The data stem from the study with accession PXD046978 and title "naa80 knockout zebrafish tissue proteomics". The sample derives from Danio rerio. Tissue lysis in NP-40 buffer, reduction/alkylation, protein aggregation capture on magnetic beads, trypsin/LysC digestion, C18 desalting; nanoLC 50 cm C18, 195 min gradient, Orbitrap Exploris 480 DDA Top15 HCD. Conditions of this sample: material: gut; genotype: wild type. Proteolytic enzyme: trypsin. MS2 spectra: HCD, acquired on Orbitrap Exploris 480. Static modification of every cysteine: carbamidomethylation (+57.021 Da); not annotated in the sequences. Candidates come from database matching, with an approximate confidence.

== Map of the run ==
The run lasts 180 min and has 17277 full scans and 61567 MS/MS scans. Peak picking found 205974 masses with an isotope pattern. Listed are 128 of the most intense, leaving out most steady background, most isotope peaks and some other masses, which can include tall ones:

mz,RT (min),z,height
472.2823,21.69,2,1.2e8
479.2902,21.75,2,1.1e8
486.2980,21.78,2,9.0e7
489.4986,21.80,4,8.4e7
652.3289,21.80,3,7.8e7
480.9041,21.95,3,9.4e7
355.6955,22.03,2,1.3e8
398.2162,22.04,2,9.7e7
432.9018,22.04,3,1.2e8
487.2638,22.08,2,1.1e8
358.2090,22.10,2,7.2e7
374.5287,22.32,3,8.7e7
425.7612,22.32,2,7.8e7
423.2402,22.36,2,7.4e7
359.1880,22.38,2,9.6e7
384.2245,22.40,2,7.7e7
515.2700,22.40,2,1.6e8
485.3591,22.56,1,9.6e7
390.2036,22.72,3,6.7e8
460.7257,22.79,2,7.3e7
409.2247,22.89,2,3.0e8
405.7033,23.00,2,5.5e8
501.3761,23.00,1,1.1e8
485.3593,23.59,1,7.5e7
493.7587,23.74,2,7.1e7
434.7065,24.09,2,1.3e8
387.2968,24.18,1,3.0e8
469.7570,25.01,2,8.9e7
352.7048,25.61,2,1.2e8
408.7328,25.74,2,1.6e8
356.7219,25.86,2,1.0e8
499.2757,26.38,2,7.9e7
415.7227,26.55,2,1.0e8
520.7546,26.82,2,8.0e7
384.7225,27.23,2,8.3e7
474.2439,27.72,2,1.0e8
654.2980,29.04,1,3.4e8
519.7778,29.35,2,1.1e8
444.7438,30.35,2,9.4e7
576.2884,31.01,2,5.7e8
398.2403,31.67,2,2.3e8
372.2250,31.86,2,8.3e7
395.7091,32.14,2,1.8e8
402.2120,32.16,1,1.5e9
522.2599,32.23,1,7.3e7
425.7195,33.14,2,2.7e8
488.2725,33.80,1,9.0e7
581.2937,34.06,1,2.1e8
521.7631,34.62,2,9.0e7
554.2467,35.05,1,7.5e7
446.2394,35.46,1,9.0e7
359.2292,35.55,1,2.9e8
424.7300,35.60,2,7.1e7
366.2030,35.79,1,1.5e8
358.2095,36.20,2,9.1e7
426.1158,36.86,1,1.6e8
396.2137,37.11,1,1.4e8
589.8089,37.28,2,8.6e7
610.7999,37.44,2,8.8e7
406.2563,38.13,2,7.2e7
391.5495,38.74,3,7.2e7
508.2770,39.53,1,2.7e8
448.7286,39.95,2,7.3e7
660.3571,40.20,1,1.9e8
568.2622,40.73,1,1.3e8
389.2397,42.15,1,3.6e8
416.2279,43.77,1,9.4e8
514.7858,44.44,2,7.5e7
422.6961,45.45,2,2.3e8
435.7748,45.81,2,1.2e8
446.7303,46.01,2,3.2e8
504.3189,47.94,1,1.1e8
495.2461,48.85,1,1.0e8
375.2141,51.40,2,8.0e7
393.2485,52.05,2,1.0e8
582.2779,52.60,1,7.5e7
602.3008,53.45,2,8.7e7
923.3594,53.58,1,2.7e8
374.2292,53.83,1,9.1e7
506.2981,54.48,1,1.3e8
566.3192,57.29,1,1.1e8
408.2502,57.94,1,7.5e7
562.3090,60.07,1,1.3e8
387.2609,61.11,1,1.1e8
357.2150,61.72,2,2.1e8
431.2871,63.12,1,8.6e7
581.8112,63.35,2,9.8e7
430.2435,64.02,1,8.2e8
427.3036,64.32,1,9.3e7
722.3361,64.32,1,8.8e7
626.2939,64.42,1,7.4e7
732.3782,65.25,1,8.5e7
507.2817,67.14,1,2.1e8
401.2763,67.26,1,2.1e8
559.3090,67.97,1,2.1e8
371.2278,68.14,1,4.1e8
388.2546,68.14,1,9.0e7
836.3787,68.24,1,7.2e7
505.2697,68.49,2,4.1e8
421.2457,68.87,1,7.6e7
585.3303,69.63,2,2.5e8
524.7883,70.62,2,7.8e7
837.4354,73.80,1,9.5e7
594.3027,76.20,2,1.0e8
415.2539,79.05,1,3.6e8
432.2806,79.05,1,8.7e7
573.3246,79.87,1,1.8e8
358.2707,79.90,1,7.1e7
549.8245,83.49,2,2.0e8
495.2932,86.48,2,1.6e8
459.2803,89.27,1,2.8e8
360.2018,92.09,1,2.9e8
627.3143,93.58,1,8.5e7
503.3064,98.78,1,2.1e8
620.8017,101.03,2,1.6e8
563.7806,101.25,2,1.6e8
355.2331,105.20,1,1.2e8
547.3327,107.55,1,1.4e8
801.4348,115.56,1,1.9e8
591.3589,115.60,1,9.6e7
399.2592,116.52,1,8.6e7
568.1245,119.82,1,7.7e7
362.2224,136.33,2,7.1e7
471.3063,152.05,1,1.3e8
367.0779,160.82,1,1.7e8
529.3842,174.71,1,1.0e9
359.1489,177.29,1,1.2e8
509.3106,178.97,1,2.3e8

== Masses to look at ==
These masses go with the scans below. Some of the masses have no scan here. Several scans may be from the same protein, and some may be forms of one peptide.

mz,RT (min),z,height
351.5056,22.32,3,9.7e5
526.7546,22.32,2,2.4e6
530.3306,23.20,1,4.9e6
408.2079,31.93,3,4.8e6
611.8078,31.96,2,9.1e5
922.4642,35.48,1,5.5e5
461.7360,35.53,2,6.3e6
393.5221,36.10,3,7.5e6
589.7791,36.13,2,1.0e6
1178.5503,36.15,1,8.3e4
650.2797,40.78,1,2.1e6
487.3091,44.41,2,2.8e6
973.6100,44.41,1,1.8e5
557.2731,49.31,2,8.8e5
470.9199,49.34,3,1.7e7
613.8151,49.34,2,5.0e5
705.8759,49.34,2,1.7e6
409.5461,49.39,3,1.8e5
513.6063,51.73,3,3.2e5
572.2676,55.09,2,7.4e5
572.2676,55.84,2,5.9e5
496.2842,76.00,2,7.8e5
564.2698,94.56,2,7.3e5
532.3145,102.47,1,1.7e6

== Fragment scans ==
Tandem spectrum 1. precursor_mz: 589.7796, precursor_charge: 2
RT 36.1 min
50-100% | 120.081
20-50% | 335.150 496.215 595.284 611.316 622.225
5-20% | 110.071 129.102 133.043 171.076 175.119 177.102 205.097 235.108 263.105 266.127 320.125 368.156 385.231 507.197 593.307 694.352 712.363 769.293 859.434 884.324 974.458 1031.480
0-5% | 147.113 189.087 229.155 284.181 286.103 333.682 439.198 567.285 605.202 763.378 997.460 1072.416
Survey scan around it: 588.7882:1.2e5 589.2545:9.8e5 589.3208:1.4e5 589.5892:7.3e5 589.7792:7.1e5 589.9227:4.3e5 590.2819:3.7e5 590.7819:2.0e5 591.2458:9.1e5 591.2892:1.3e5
Marked peaks:
120.081: imm. F
611.316: y5+
320.125: b3+
712.363: y6+
694.352: y6-H2O+
1031.480: y9+
235.108: internal DF-CO
110.071: imm. H
205.097: b2+
974.458: y8+
368.156: internal ETH
263.105: internal DF
859.434: y7+
129.102: y1-H2O+
177.102: a2+
593.307: y5-H2O+
147.113: y1+
Proposed sequence: FGDFTPETHK
Probability: 0.99
Other contenders: none found
Source protein: Ezrin a (ezra, Q503E6)

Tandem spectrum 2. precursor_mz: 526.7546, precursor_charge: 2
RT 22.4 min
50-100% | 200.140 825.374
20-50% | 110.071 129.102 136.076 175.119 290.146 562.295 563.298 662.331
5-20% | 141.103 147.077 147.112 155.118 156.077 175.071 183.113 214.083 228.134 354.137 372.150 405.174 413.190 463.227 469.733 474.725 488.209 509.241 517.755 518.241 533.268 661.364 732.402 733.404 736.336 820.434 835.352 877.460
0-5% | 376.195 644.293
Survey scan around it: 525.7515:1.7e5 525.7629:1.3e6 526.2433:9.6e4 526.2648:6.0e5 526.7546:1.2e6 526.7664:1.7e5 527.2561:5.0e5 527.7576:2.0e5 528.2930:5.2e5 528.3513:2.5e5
Marked peaks:
825.374: y6+
200.140: a2+
290.146: y2+
175.119: y1+
136.076: imm. Y
533.268: y4+
228.134: b2+
413.190: y6++
518.241: precursor-NH3++
469.733: y7++
405.174: y3+
644.293: y5-H2O+
Proposed sequence: NIYEKDDR
Probability: 0.99
Other contenders: none found
Source protein: Ezrin a (ezra, Q503E6)

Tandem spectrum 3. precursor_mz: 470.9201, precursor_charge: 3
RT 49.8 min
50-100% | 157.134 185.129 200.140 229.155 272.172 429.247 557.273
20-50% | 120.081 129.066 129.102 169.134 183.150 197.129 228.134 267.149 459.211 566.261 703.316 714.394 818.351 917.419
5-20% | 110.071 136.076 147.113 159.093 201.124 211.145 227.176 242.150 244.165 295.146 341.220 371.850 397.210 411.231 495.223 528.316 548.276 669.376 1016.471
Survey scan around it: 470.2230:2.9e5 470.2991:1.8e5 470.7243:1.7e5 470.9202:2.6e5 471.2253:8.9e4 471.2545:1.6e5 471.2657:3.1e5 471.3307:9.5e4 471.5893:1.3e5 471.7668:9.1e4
Marked peaks:
157.134: a2+
557.273: y10++
185.129: b2+
917.419: y8+
818.351: y7+
129.102: y1-H2O+
566.261: y5+
459.211: y8++
703.316: y6+
371.850: y10+++
110.071: imm. H
495.223: y4+
147.113: y1+
Proposed sequence: ALLPVVDHATCSK
Probability: 0.99
Other contenders: none found
Source protein: pancreatic elastase II (ela2l, Q7SZ51)

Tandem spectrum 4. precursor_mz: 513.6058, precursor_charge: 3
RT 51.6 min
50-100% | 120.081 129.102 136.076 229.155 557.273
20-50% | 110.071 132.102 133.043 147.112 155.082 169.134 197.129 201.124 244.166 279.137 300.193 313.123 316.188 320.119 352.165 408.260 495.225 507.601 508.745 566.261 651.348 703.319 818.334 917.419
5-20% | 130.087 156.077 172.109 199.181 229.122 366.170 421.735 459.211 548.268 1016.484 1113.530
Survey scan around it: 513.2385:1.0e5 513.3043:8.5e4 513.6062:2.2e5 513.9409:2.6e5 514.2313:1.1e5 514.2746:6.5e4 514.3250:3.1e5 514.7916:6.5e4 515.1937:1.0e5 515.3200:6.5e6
Relative to scan 3, this peptide measures about 128.06 Da heavier. The peaks in common include scan 3's y1+, y4+, y5+, y6+, y7+, y8+, y8++ and y10++.
Marked peaks:
557.273: y10++
129.102: y1-H2O+
917.419: y8+
197.129: internal PV
110.071: imm. H
169.134: internal PV-CO
818.334: y7+
147.112: y1+
408.260: b4-H2O+
507.601: precursor-H2O+++
133.043: imm. C(cam)
566.261: y5+
703.319: y6+
508.745: y9++
495.225: y4+
352.165: y6++
459.211: y8++
172.109: a2+
548.268: y10-H2O++
130.087: y1-NH3+
1113.530: y10+
1016.484: y9+
Proposed sequence: QALLPVVDHATCSK
Probability: 0.99
Other contenders: none found
Source protein: pancreatic elastase II (ela2l, Q7SZ51)

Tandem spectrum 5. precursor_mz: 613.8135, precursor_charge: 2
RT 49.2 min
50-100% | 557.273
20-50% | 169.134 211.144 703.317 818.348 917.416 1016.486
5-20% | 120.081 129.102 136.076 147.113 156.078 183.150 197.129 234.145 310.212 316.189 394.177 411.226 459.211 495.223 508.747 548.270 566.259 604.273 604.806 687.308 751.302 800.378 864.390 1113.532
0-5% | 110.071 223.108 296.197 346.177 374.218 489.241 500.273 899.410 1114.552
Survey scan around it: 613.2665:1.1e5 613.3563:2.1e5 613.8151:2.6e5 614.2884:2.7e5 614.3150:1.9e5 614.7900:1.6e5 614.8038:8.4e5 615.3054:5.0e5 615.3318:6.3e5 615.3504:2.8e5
Relative to scan 3, the neutral mass is about 184.13 Da lighter. The two peak together, so the shorter may have broken off the longer in the ion source. The peaks in common include that scan's y1+, y4+, y5+, y6+, y7+, y8+, y8++ and y10++.
Marked peaks:
557.273: y10++
917.416: y8+
818.348: y7+
1016.486: y9+
211.144: b2+
703.317: y6+
169.134: internal PV-CO
197.129: internal PV
183.150: a2+
548.270: y10-H2O++
566.259: y5+
459.211: y8++
310.212: b3+
1113.532: y10+
495.223: y4+
129.102: y1-H2O+
508.747: y9++
147.113: y1+
411.226: internal PVVD
234.145: y2+
394.177: y3+
604.806: precursor-H2O++
110.071: imm. H
296.197: internal PVV
899.410: y8-H2O+
Proposed sequence: LPVVDHATCSK
Probability: 0.99
Other contenders: none found
Source protein: pancreatic elastase II (ela2l, Q7SZ51)

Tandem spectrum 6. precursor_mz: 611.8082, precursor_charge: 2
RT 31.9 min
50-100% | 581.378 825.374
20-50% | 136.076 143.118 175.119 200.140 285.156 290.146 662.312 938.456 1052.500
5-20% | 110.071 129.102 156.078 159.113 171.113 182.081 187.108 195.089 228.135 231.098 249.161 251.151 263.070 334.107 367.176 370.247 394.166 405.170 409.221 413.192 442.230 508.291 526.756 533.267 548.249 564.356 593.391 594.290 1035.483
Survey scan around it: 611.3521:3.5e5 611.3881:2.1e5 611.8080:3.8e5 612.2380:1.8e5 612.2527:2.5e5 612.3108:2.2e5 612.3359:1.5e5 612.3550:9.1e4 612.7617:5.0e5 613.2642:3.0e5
Relative to scan 2, this peptide measures about 170.11 Da heavier. Recurring here: that scan's y1+, y2+, y3+, y4+, y6+ and y6++.
Marked peaks:
825.374: y6+
285.156: b3+
143.118: a2+
290.146: y2+
662.312: y5+
175.119: y1+
200.140: internal LN-CO
1052.500: y8+
136.076: imm. Y
938.456: y7+
171.113: b2+
533.267: y4+
228.135: internal LN
526.756: y8++
413.192: y6++
405.170: y3+
1035.483: y8-NH3+
Proposed sequence: GLNIYEKDDR
Probability: 0.99
Other contenders: none found
Source protein: Ezrin a (ezra, Q503E6)

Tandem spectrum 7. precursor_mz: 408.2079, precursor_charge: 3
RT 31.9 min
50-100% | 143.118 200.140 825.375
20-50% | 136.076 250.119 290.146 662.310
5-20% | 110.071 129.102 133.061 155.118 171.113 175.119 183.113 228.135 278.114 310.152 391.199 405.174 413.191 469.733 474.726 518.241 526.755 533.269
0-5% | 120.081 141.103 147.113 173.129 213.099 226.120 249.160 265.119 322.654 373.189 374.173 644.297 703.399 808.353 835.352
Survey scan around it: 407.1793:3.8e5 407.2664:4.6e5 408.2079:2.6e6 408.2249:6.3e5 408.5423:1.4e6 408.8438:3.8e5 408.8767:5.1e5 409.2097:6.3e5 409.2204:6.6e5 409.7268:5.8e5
The same neutral mass as scan 6, in a different charge state and at about the same time. Shared peaks include that scan's y1+, y2+, y3+, y4+, y5+, y6+, y6++ and y8++.
Marked peaks:
143.118: a2+
825.375: y6+
200.140: internal LN-CO
662.310: y5+
136.076: imm. Y
290.146: y2+
413.191: y6++
533.269: y4+
391.199: internal NIY
175.119: y1+
228.135: internal LN
171.113: b2+
518.241: y8-NH3++
526.755: y8++
469.733: y7++
405.174: y3+
644.297: y5-H2O+
322.654: y5-H2O++
808.353: y6-NH3+
Proposed sequence: GLNIYEKDDR
Probability: 0.99
Other contenders: none found
Source protein: Ezrin a (ezra, Q503E6)

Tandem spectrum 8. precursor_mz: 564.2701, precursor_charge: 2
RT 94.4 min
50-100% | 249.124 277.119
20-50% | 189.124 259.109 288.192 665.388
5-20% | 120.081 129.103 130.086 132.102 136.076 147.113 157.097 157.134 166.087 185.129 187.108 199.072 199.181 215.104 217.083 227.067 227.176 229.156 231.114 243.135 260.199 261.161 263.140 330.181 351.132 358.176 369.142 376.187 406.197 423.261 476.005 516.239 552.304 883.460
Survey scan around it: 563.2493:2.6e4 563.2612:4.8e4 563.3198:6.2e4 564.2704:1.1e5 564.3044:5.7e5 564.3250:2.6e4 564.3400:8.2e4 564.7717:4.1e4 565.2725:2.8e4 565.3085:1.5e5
Marked peaks:
665.388: y5+
552.304: y4+
883.460: y7+
147.113: y1+
423.261: y3+
130.086: y1-NH3+
129.103: y1-H2O+
260.199: y2+
136.076: imm. Y
227.067: b2-H2O+
217.083: a2+
Proposed sequence: EDSMLEYLK
Probability: 0.65
Other contenders: EDAM[+15.9949]LEYLK, 0.30
Source protein: Ezrin a (ezra, Q503E6), if the peptide is right

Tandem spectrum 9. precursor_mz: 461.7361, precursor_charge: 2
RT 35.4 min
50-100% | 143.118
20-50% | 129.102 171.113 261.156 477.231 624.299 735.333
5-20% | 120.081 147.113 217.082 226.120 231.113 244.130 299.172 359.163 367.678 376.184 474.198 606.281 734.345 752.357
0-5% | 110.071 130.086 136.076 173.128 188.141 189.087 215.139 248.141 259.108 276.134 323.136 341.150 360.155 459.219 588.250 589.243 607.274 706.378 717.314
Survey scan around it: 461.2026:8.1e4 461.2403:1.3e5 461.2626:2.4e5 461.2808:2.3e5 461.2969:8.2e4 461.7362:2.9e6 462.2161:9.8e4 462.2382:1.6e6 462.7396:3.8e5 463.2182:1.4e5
Marked peaks:
143.118: a2+
624.299: y5+
261.156: y2+
735.333: y6-NH3+
477.231: y4+
129.102: y1-H2O+
171.113: b2+
367.678: y6-H2O++
120.081: imm. F
752.357: y6+
376.184: y3+
734.345: y6-H2O+
147.113: y1+
244.130: y2-NH3+
217.082: internal TD
299.172: b3+
189.087: internal TD-CO
130.086: y1-NH3+
276.134: internal QF
248.141: internal QF-CO
607.274: y5-NH3+
459.219: y4-H2O+
Proposed sequence: GLQFTDNK
Probability: 0.99
Other contenders: none found
Source protein: Ezrin a (ezra, Q503E6)

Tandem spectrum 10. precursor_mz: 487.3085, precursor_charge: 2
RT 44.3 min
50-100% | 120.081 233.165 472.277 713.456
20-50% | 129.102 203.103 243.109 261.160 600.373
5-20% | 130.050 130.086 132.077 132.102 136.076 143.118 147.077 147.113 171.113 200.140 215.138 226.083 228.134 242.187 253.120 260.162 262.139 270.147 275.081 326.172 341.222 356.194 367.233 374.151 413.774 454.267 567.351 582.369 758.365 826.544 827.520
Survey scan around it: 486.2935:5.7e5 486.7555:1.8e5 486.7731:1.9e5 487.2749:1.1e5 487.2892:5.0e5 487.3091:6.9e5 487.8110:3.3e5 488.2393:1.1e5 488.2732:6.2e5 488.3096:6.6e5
Marked peaks:
233.165: a2+
472.277: y4+
713.456: y6+
120.081: imm. F
129.102: y1-H2O+
600.373: y5+
261.160: b2+
147.113: y1+
262.139: y2+
130.086: y1-NH3+
454.267: y4-H2O+
242.187: internal IK
826.544: y7+
326.172: internal PID
413.774: y7++
582.369: b5-NH3+
Proposed sequence: FIIKPIDK
Probability: 0.99
Other contenders: none found
Source protein: Ezrin a (ezra, Q503E6)

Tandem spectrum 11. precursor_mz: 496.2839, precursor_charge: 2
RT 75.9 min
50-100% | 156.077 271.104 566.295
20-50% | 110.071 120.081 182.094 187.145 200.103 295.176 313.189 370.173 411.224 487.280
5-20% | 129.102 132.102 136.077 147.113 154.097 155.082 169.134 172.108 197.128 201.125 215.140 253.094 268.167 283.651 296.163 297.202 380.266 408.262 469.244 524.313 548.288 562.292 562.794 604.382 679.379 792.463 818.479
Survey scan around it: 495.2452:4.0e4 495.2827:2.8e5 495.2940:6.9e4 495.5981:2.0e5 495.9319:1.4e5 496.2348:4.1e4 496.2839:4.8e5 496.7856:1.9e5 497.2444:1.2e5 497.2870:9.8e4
Against scan 4, this peptide measures about 547.24 Da lighter. Moved by the same mass, divided by the ion's charge: scan 4's y6+ to 156.077 (y1+ here), y8+ to 370.173 (y3+ here), y9+ to 469.244 (y4+ here), y10+ to 566.295 (y5+ here), y10++ to 283.651 (y5++ here).
Marked peaks:
566.295: y5+
156.077: y1+
271.104: y2+
370.173: y3+
411.224: internal PVVD
295.176: b3-H2O+
182.094: b2-H2O+
313.189: b3+
487.280: precursor-H2O++
200.103: b2+
110.071: imm. H
197.128: internal PV
296.163: b3-NH3+
283.651: y5++
172.108: a2+
408.262: b4-H2O+
548.288: y5-H2O+
253.094: y2-H2O+
679.379: y6+
792.463: y7+
169.134: internal PV-CO
604.382: b6-H2O+
469.244: y4+
818.479: b8-H2O+
Proposed sequence: QALLPVVDH
Probability: 0.99
Other contenders: none found
Source protein: pancreatic elastase II (ela2l, Q7SZ51)

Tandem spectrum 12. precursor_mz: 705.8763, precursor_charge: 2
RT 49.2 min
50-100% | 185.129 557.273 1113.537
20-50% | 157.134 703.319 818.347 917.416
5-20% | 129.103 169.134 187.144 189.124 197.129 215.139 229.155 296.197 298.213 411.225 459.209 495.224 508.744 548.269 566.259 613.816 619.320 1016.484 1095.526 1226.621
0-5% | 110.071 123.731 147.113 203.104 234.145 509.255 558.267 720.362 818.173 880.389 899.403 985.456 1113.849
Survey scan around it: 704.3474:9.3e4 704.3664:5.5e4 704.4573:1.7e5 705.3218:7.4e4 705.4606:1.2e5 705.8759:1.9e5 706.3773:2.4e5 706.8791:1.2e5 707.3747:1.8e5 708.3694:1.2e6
The same neutral mass as scan 3, at another charge. The peaks in common include scan 3's y1+, y4+, y5+, y6+, y7+, y8+, y8++ and y10++.
Marked peaks:
557.273: y10++
1113.537: y10+
185.129: b2+
917.416: y8+
157.134: a2+
818.347: y7+
703.319: y6+
613.816: y11++
169.134: internal PV-CO
197.129: internal PV
619.320: internal PVVDHA
1016.484: y9+
459.209: y8++
548.269: y10-H2O++
1095.526: y10-H2O+
566.259: y5+
129.103: y1-H2O+
508.744: y9++
411.225: internal PVVD
495.224: y4+
298.213: b3+
296.197: internal PVV
1226.621: y11+
234.145: y2+
147.113: y1+
899.403: y8-H2O+
110.071: imm. H
Proposed sequence: ALLPVVDHATCSK
Probability: 0.99
Other contenders: none found
Source protein: pancreatic elastase II (ela2l, Q7SZ51)

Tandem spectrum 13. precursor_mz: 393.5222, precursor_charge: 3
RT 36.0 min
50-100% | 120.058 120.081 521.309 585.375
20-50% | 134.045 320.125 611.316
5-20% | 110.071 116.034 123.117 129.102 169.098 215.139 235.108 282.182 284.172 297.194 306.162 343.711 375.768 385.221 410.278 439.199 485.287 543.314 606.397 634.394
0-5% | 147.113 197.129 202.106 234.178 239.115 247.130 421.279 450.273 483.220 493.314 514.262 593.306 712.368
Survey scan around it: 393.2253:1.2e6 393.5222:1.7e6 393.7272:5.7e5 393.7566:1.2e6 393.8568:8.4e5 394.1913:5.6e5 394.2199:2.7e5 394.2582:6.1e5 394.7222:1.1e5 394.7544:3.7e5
The same neutral mass as scan 1, at another charge and at about the same time. Recurring here: scan 1's b3+, y1+, y5+ and y6+.
Marked peaks:
120.081: imm. F
611.316: y5+
320.125: b3+
129.102: y1-H2O+
110.071: imm. H
306.162: y5++
385.221: y3+
284.172: y2+
712.368: y6+
147.113: y1+
514.262: y4+
593.306: y5-H2O+
Proposed sequence: FGDFTPETHK
Probability: 0.99
Other contenders: none found
Source protein: Ezrin a (ezra, Q503E6)

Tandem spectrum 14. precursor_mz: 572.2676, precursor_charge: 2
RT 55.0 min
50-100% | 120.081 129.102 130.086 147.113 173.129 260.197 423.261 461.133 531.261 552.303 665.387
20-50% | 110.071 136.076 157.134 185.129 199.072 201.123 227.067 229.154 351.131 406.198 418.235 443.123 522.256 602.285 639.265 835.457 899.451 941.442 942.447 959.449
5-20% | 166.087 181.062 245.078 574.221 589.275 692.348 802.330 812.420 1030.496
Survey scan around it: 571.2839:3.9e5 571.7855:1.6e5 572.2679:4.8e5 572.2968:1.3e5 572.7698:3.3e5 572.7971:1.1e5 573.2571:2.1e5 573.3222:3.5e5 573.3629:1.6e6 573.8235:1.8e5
Marked peaks:
147.113: y1+
665.387: y5+
552.303: y4+
129.102: y1-H2O+
423.261: y3+
130.086: y1-NH3+
461.133: b4-H2O+
260.197: y2+
136.076: imm. Y
835.457: y7-CH4SO+
406.198: internal LEY
899.451: y7+
227.067: b2-H2O+
812.420: y6+
574.221: b5-H2O+
245.078: b2+
Proposed sequence: EDSM[+15.9949]LEYLK
Probability: 0.99
Other contenders: none found
Source protein: Ezrin a (ezra, Q503E6)

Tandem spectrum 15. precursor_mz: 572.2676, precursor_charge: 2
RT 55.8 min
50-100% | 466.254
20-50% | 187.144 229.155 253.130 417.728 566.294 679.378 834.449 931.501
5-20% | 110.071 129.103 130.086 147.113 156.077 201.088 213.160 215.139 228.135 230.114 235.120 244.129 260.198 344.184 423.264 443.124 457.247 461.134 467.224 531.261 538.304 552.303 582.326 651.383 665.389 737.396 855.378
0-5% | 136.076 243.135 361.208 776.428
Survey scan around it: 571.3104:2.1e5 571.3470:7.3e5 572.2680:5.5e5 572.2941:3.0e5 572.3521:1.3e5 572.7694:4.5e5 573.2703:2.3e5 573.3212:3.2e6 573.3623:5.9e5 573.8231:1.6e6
Same precursor as scan 14. Shared peaks include scan 14's y1+, y2+, y3+, y4+ and y5+.
Marked peaks:
147.113: y1+
130.086: y1-NH3+
129.103: y1-H2O+
665.389: y5+
552.303: y4+
461.134: b4-H2O+
423.264: y3+
260.198: y2+
136.076: imm. Y
Proposed sequence: EDSM[+15.9949]LEYLK
Probability: 0.90
Other contenders: none found
Source protein: Ezrin a (ezra, Q503E6)

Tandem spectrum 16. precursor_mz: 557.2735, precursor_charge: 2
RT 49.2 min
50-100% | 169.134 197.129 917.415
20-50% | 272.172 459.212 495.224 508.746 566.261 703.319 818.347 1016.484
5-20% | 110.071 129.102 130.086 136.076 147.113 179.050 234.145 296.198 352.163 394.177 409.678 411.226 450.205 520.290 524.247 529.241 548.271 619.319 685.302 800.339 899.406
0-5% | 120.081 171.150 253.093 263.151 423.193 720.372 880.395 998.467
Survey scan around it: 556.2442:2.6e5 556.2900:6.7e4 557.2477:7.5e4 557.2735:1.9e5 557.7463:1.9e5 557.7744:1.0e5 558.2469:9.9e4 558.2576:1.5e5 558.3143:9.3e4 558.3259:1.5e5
Compared with scan 5, the neutral mass is about 113.08 Da lighter. The two peak together, so the shorter may have broken off the longer in the ion source. Recurring here: that scan's y4+, y5+, y6+, y7+, y8+, y8++, y9+ and y9++. Moved by the same mass: scan 5's b3+ to 197.129 (b2+ here).
Marked peaks:
169.134: a2+
917.415: y8+
197.129: b2+
818.347: y7+
703.319: y6+
566.261: y5+
459.212: y8++
495.224: y4+
508.746: y9++
1016.484: y9+
352.163: y6++
548.271: precursor-H2O++
129.102: y1-H2O+
411.226: b4+
234.145: y2+
899.406: y8-H2O+
147.113: y1+
409.678: y7++
394.177: y3+
296.198: b3+
110.071: imm. H
619.319: b6+
130.086: y1-NH3+
800.339: y7-H2O+
450.205: y8-H2O++
685.302: y6-H2O+
720.372: b7+
253.093: internal DH
998.467: y9-H2O+
880.395: b8+
Proposed sequence: PVVDHATCSK
Probability: 0.99
Other contenders: none found
Source protein: pancreatic elastase II (ela2l, Q7SZ51)

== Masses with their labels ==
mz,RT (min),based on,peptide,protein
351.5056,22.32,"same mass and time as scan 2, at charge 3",NIYEKDDR,ezra
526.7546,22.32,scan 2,NIYEKDDR,ezra
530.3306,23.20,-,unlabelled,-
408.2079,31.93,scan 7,GLNIYEKDDR,ezra
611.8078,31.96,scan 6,GLNIYEKDDR,ezra
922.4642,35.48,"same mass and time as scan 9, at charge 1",GLQFTDNK,ezra
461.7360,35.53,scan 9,GLQFTDNK,ezra
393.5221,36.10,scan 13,FGDFTPETHK,ezra
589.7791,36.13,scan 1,FGDFTPETHK,ezra
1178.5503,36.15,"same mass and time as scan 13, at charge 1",FGDFTPETHK,ezra
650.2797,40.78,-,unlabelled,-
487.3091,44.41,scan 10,FIIKPIDK,ezra
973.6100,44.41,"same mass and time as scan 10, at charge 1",FIIKPIDK,ezra
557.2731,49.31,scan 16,PVVDHATCSK,ela2l
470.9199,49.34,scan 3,ALLPVVDHATCSK,ela2l
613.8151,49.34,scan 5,LPVVDHATCSK,ela2l
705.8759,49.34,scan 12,ALLPVVDHATCSK,ela2l
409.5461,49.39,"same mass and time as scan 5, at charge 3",LPVVDHATCSK,ela2l
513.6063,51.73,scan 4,QALLPVVDHATCSK,ela2l
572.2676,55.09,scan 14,EDSM[+15.9949]LEYLK,ezra
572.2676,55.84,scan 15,EDSM[+15.9949]LEYLK,ezra
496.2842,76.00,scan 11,QALLPVVDH,ela2l
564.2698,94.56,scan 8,EDSMLEYLK (uncertain),"ezra, if the peptide is right"
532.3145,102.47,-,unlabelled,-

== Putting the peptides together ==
- Scans 1, 2, 6, 7, 9, 10, 13, 14 and 15: 6 peptides of Ezrin a (ezra, Q503E6). These scans cover residues 46-53, 134-143, 185-193, 224-233 and 255-262 of its 595 residues. Scan 8 may belong here too.
- Scans 3, 4, 5, 11, 12 and 16: 5 peptides of pancreatic elastase II (ela2l, Q7SZ51). These scans cover residues 173-186 of its 267 residues.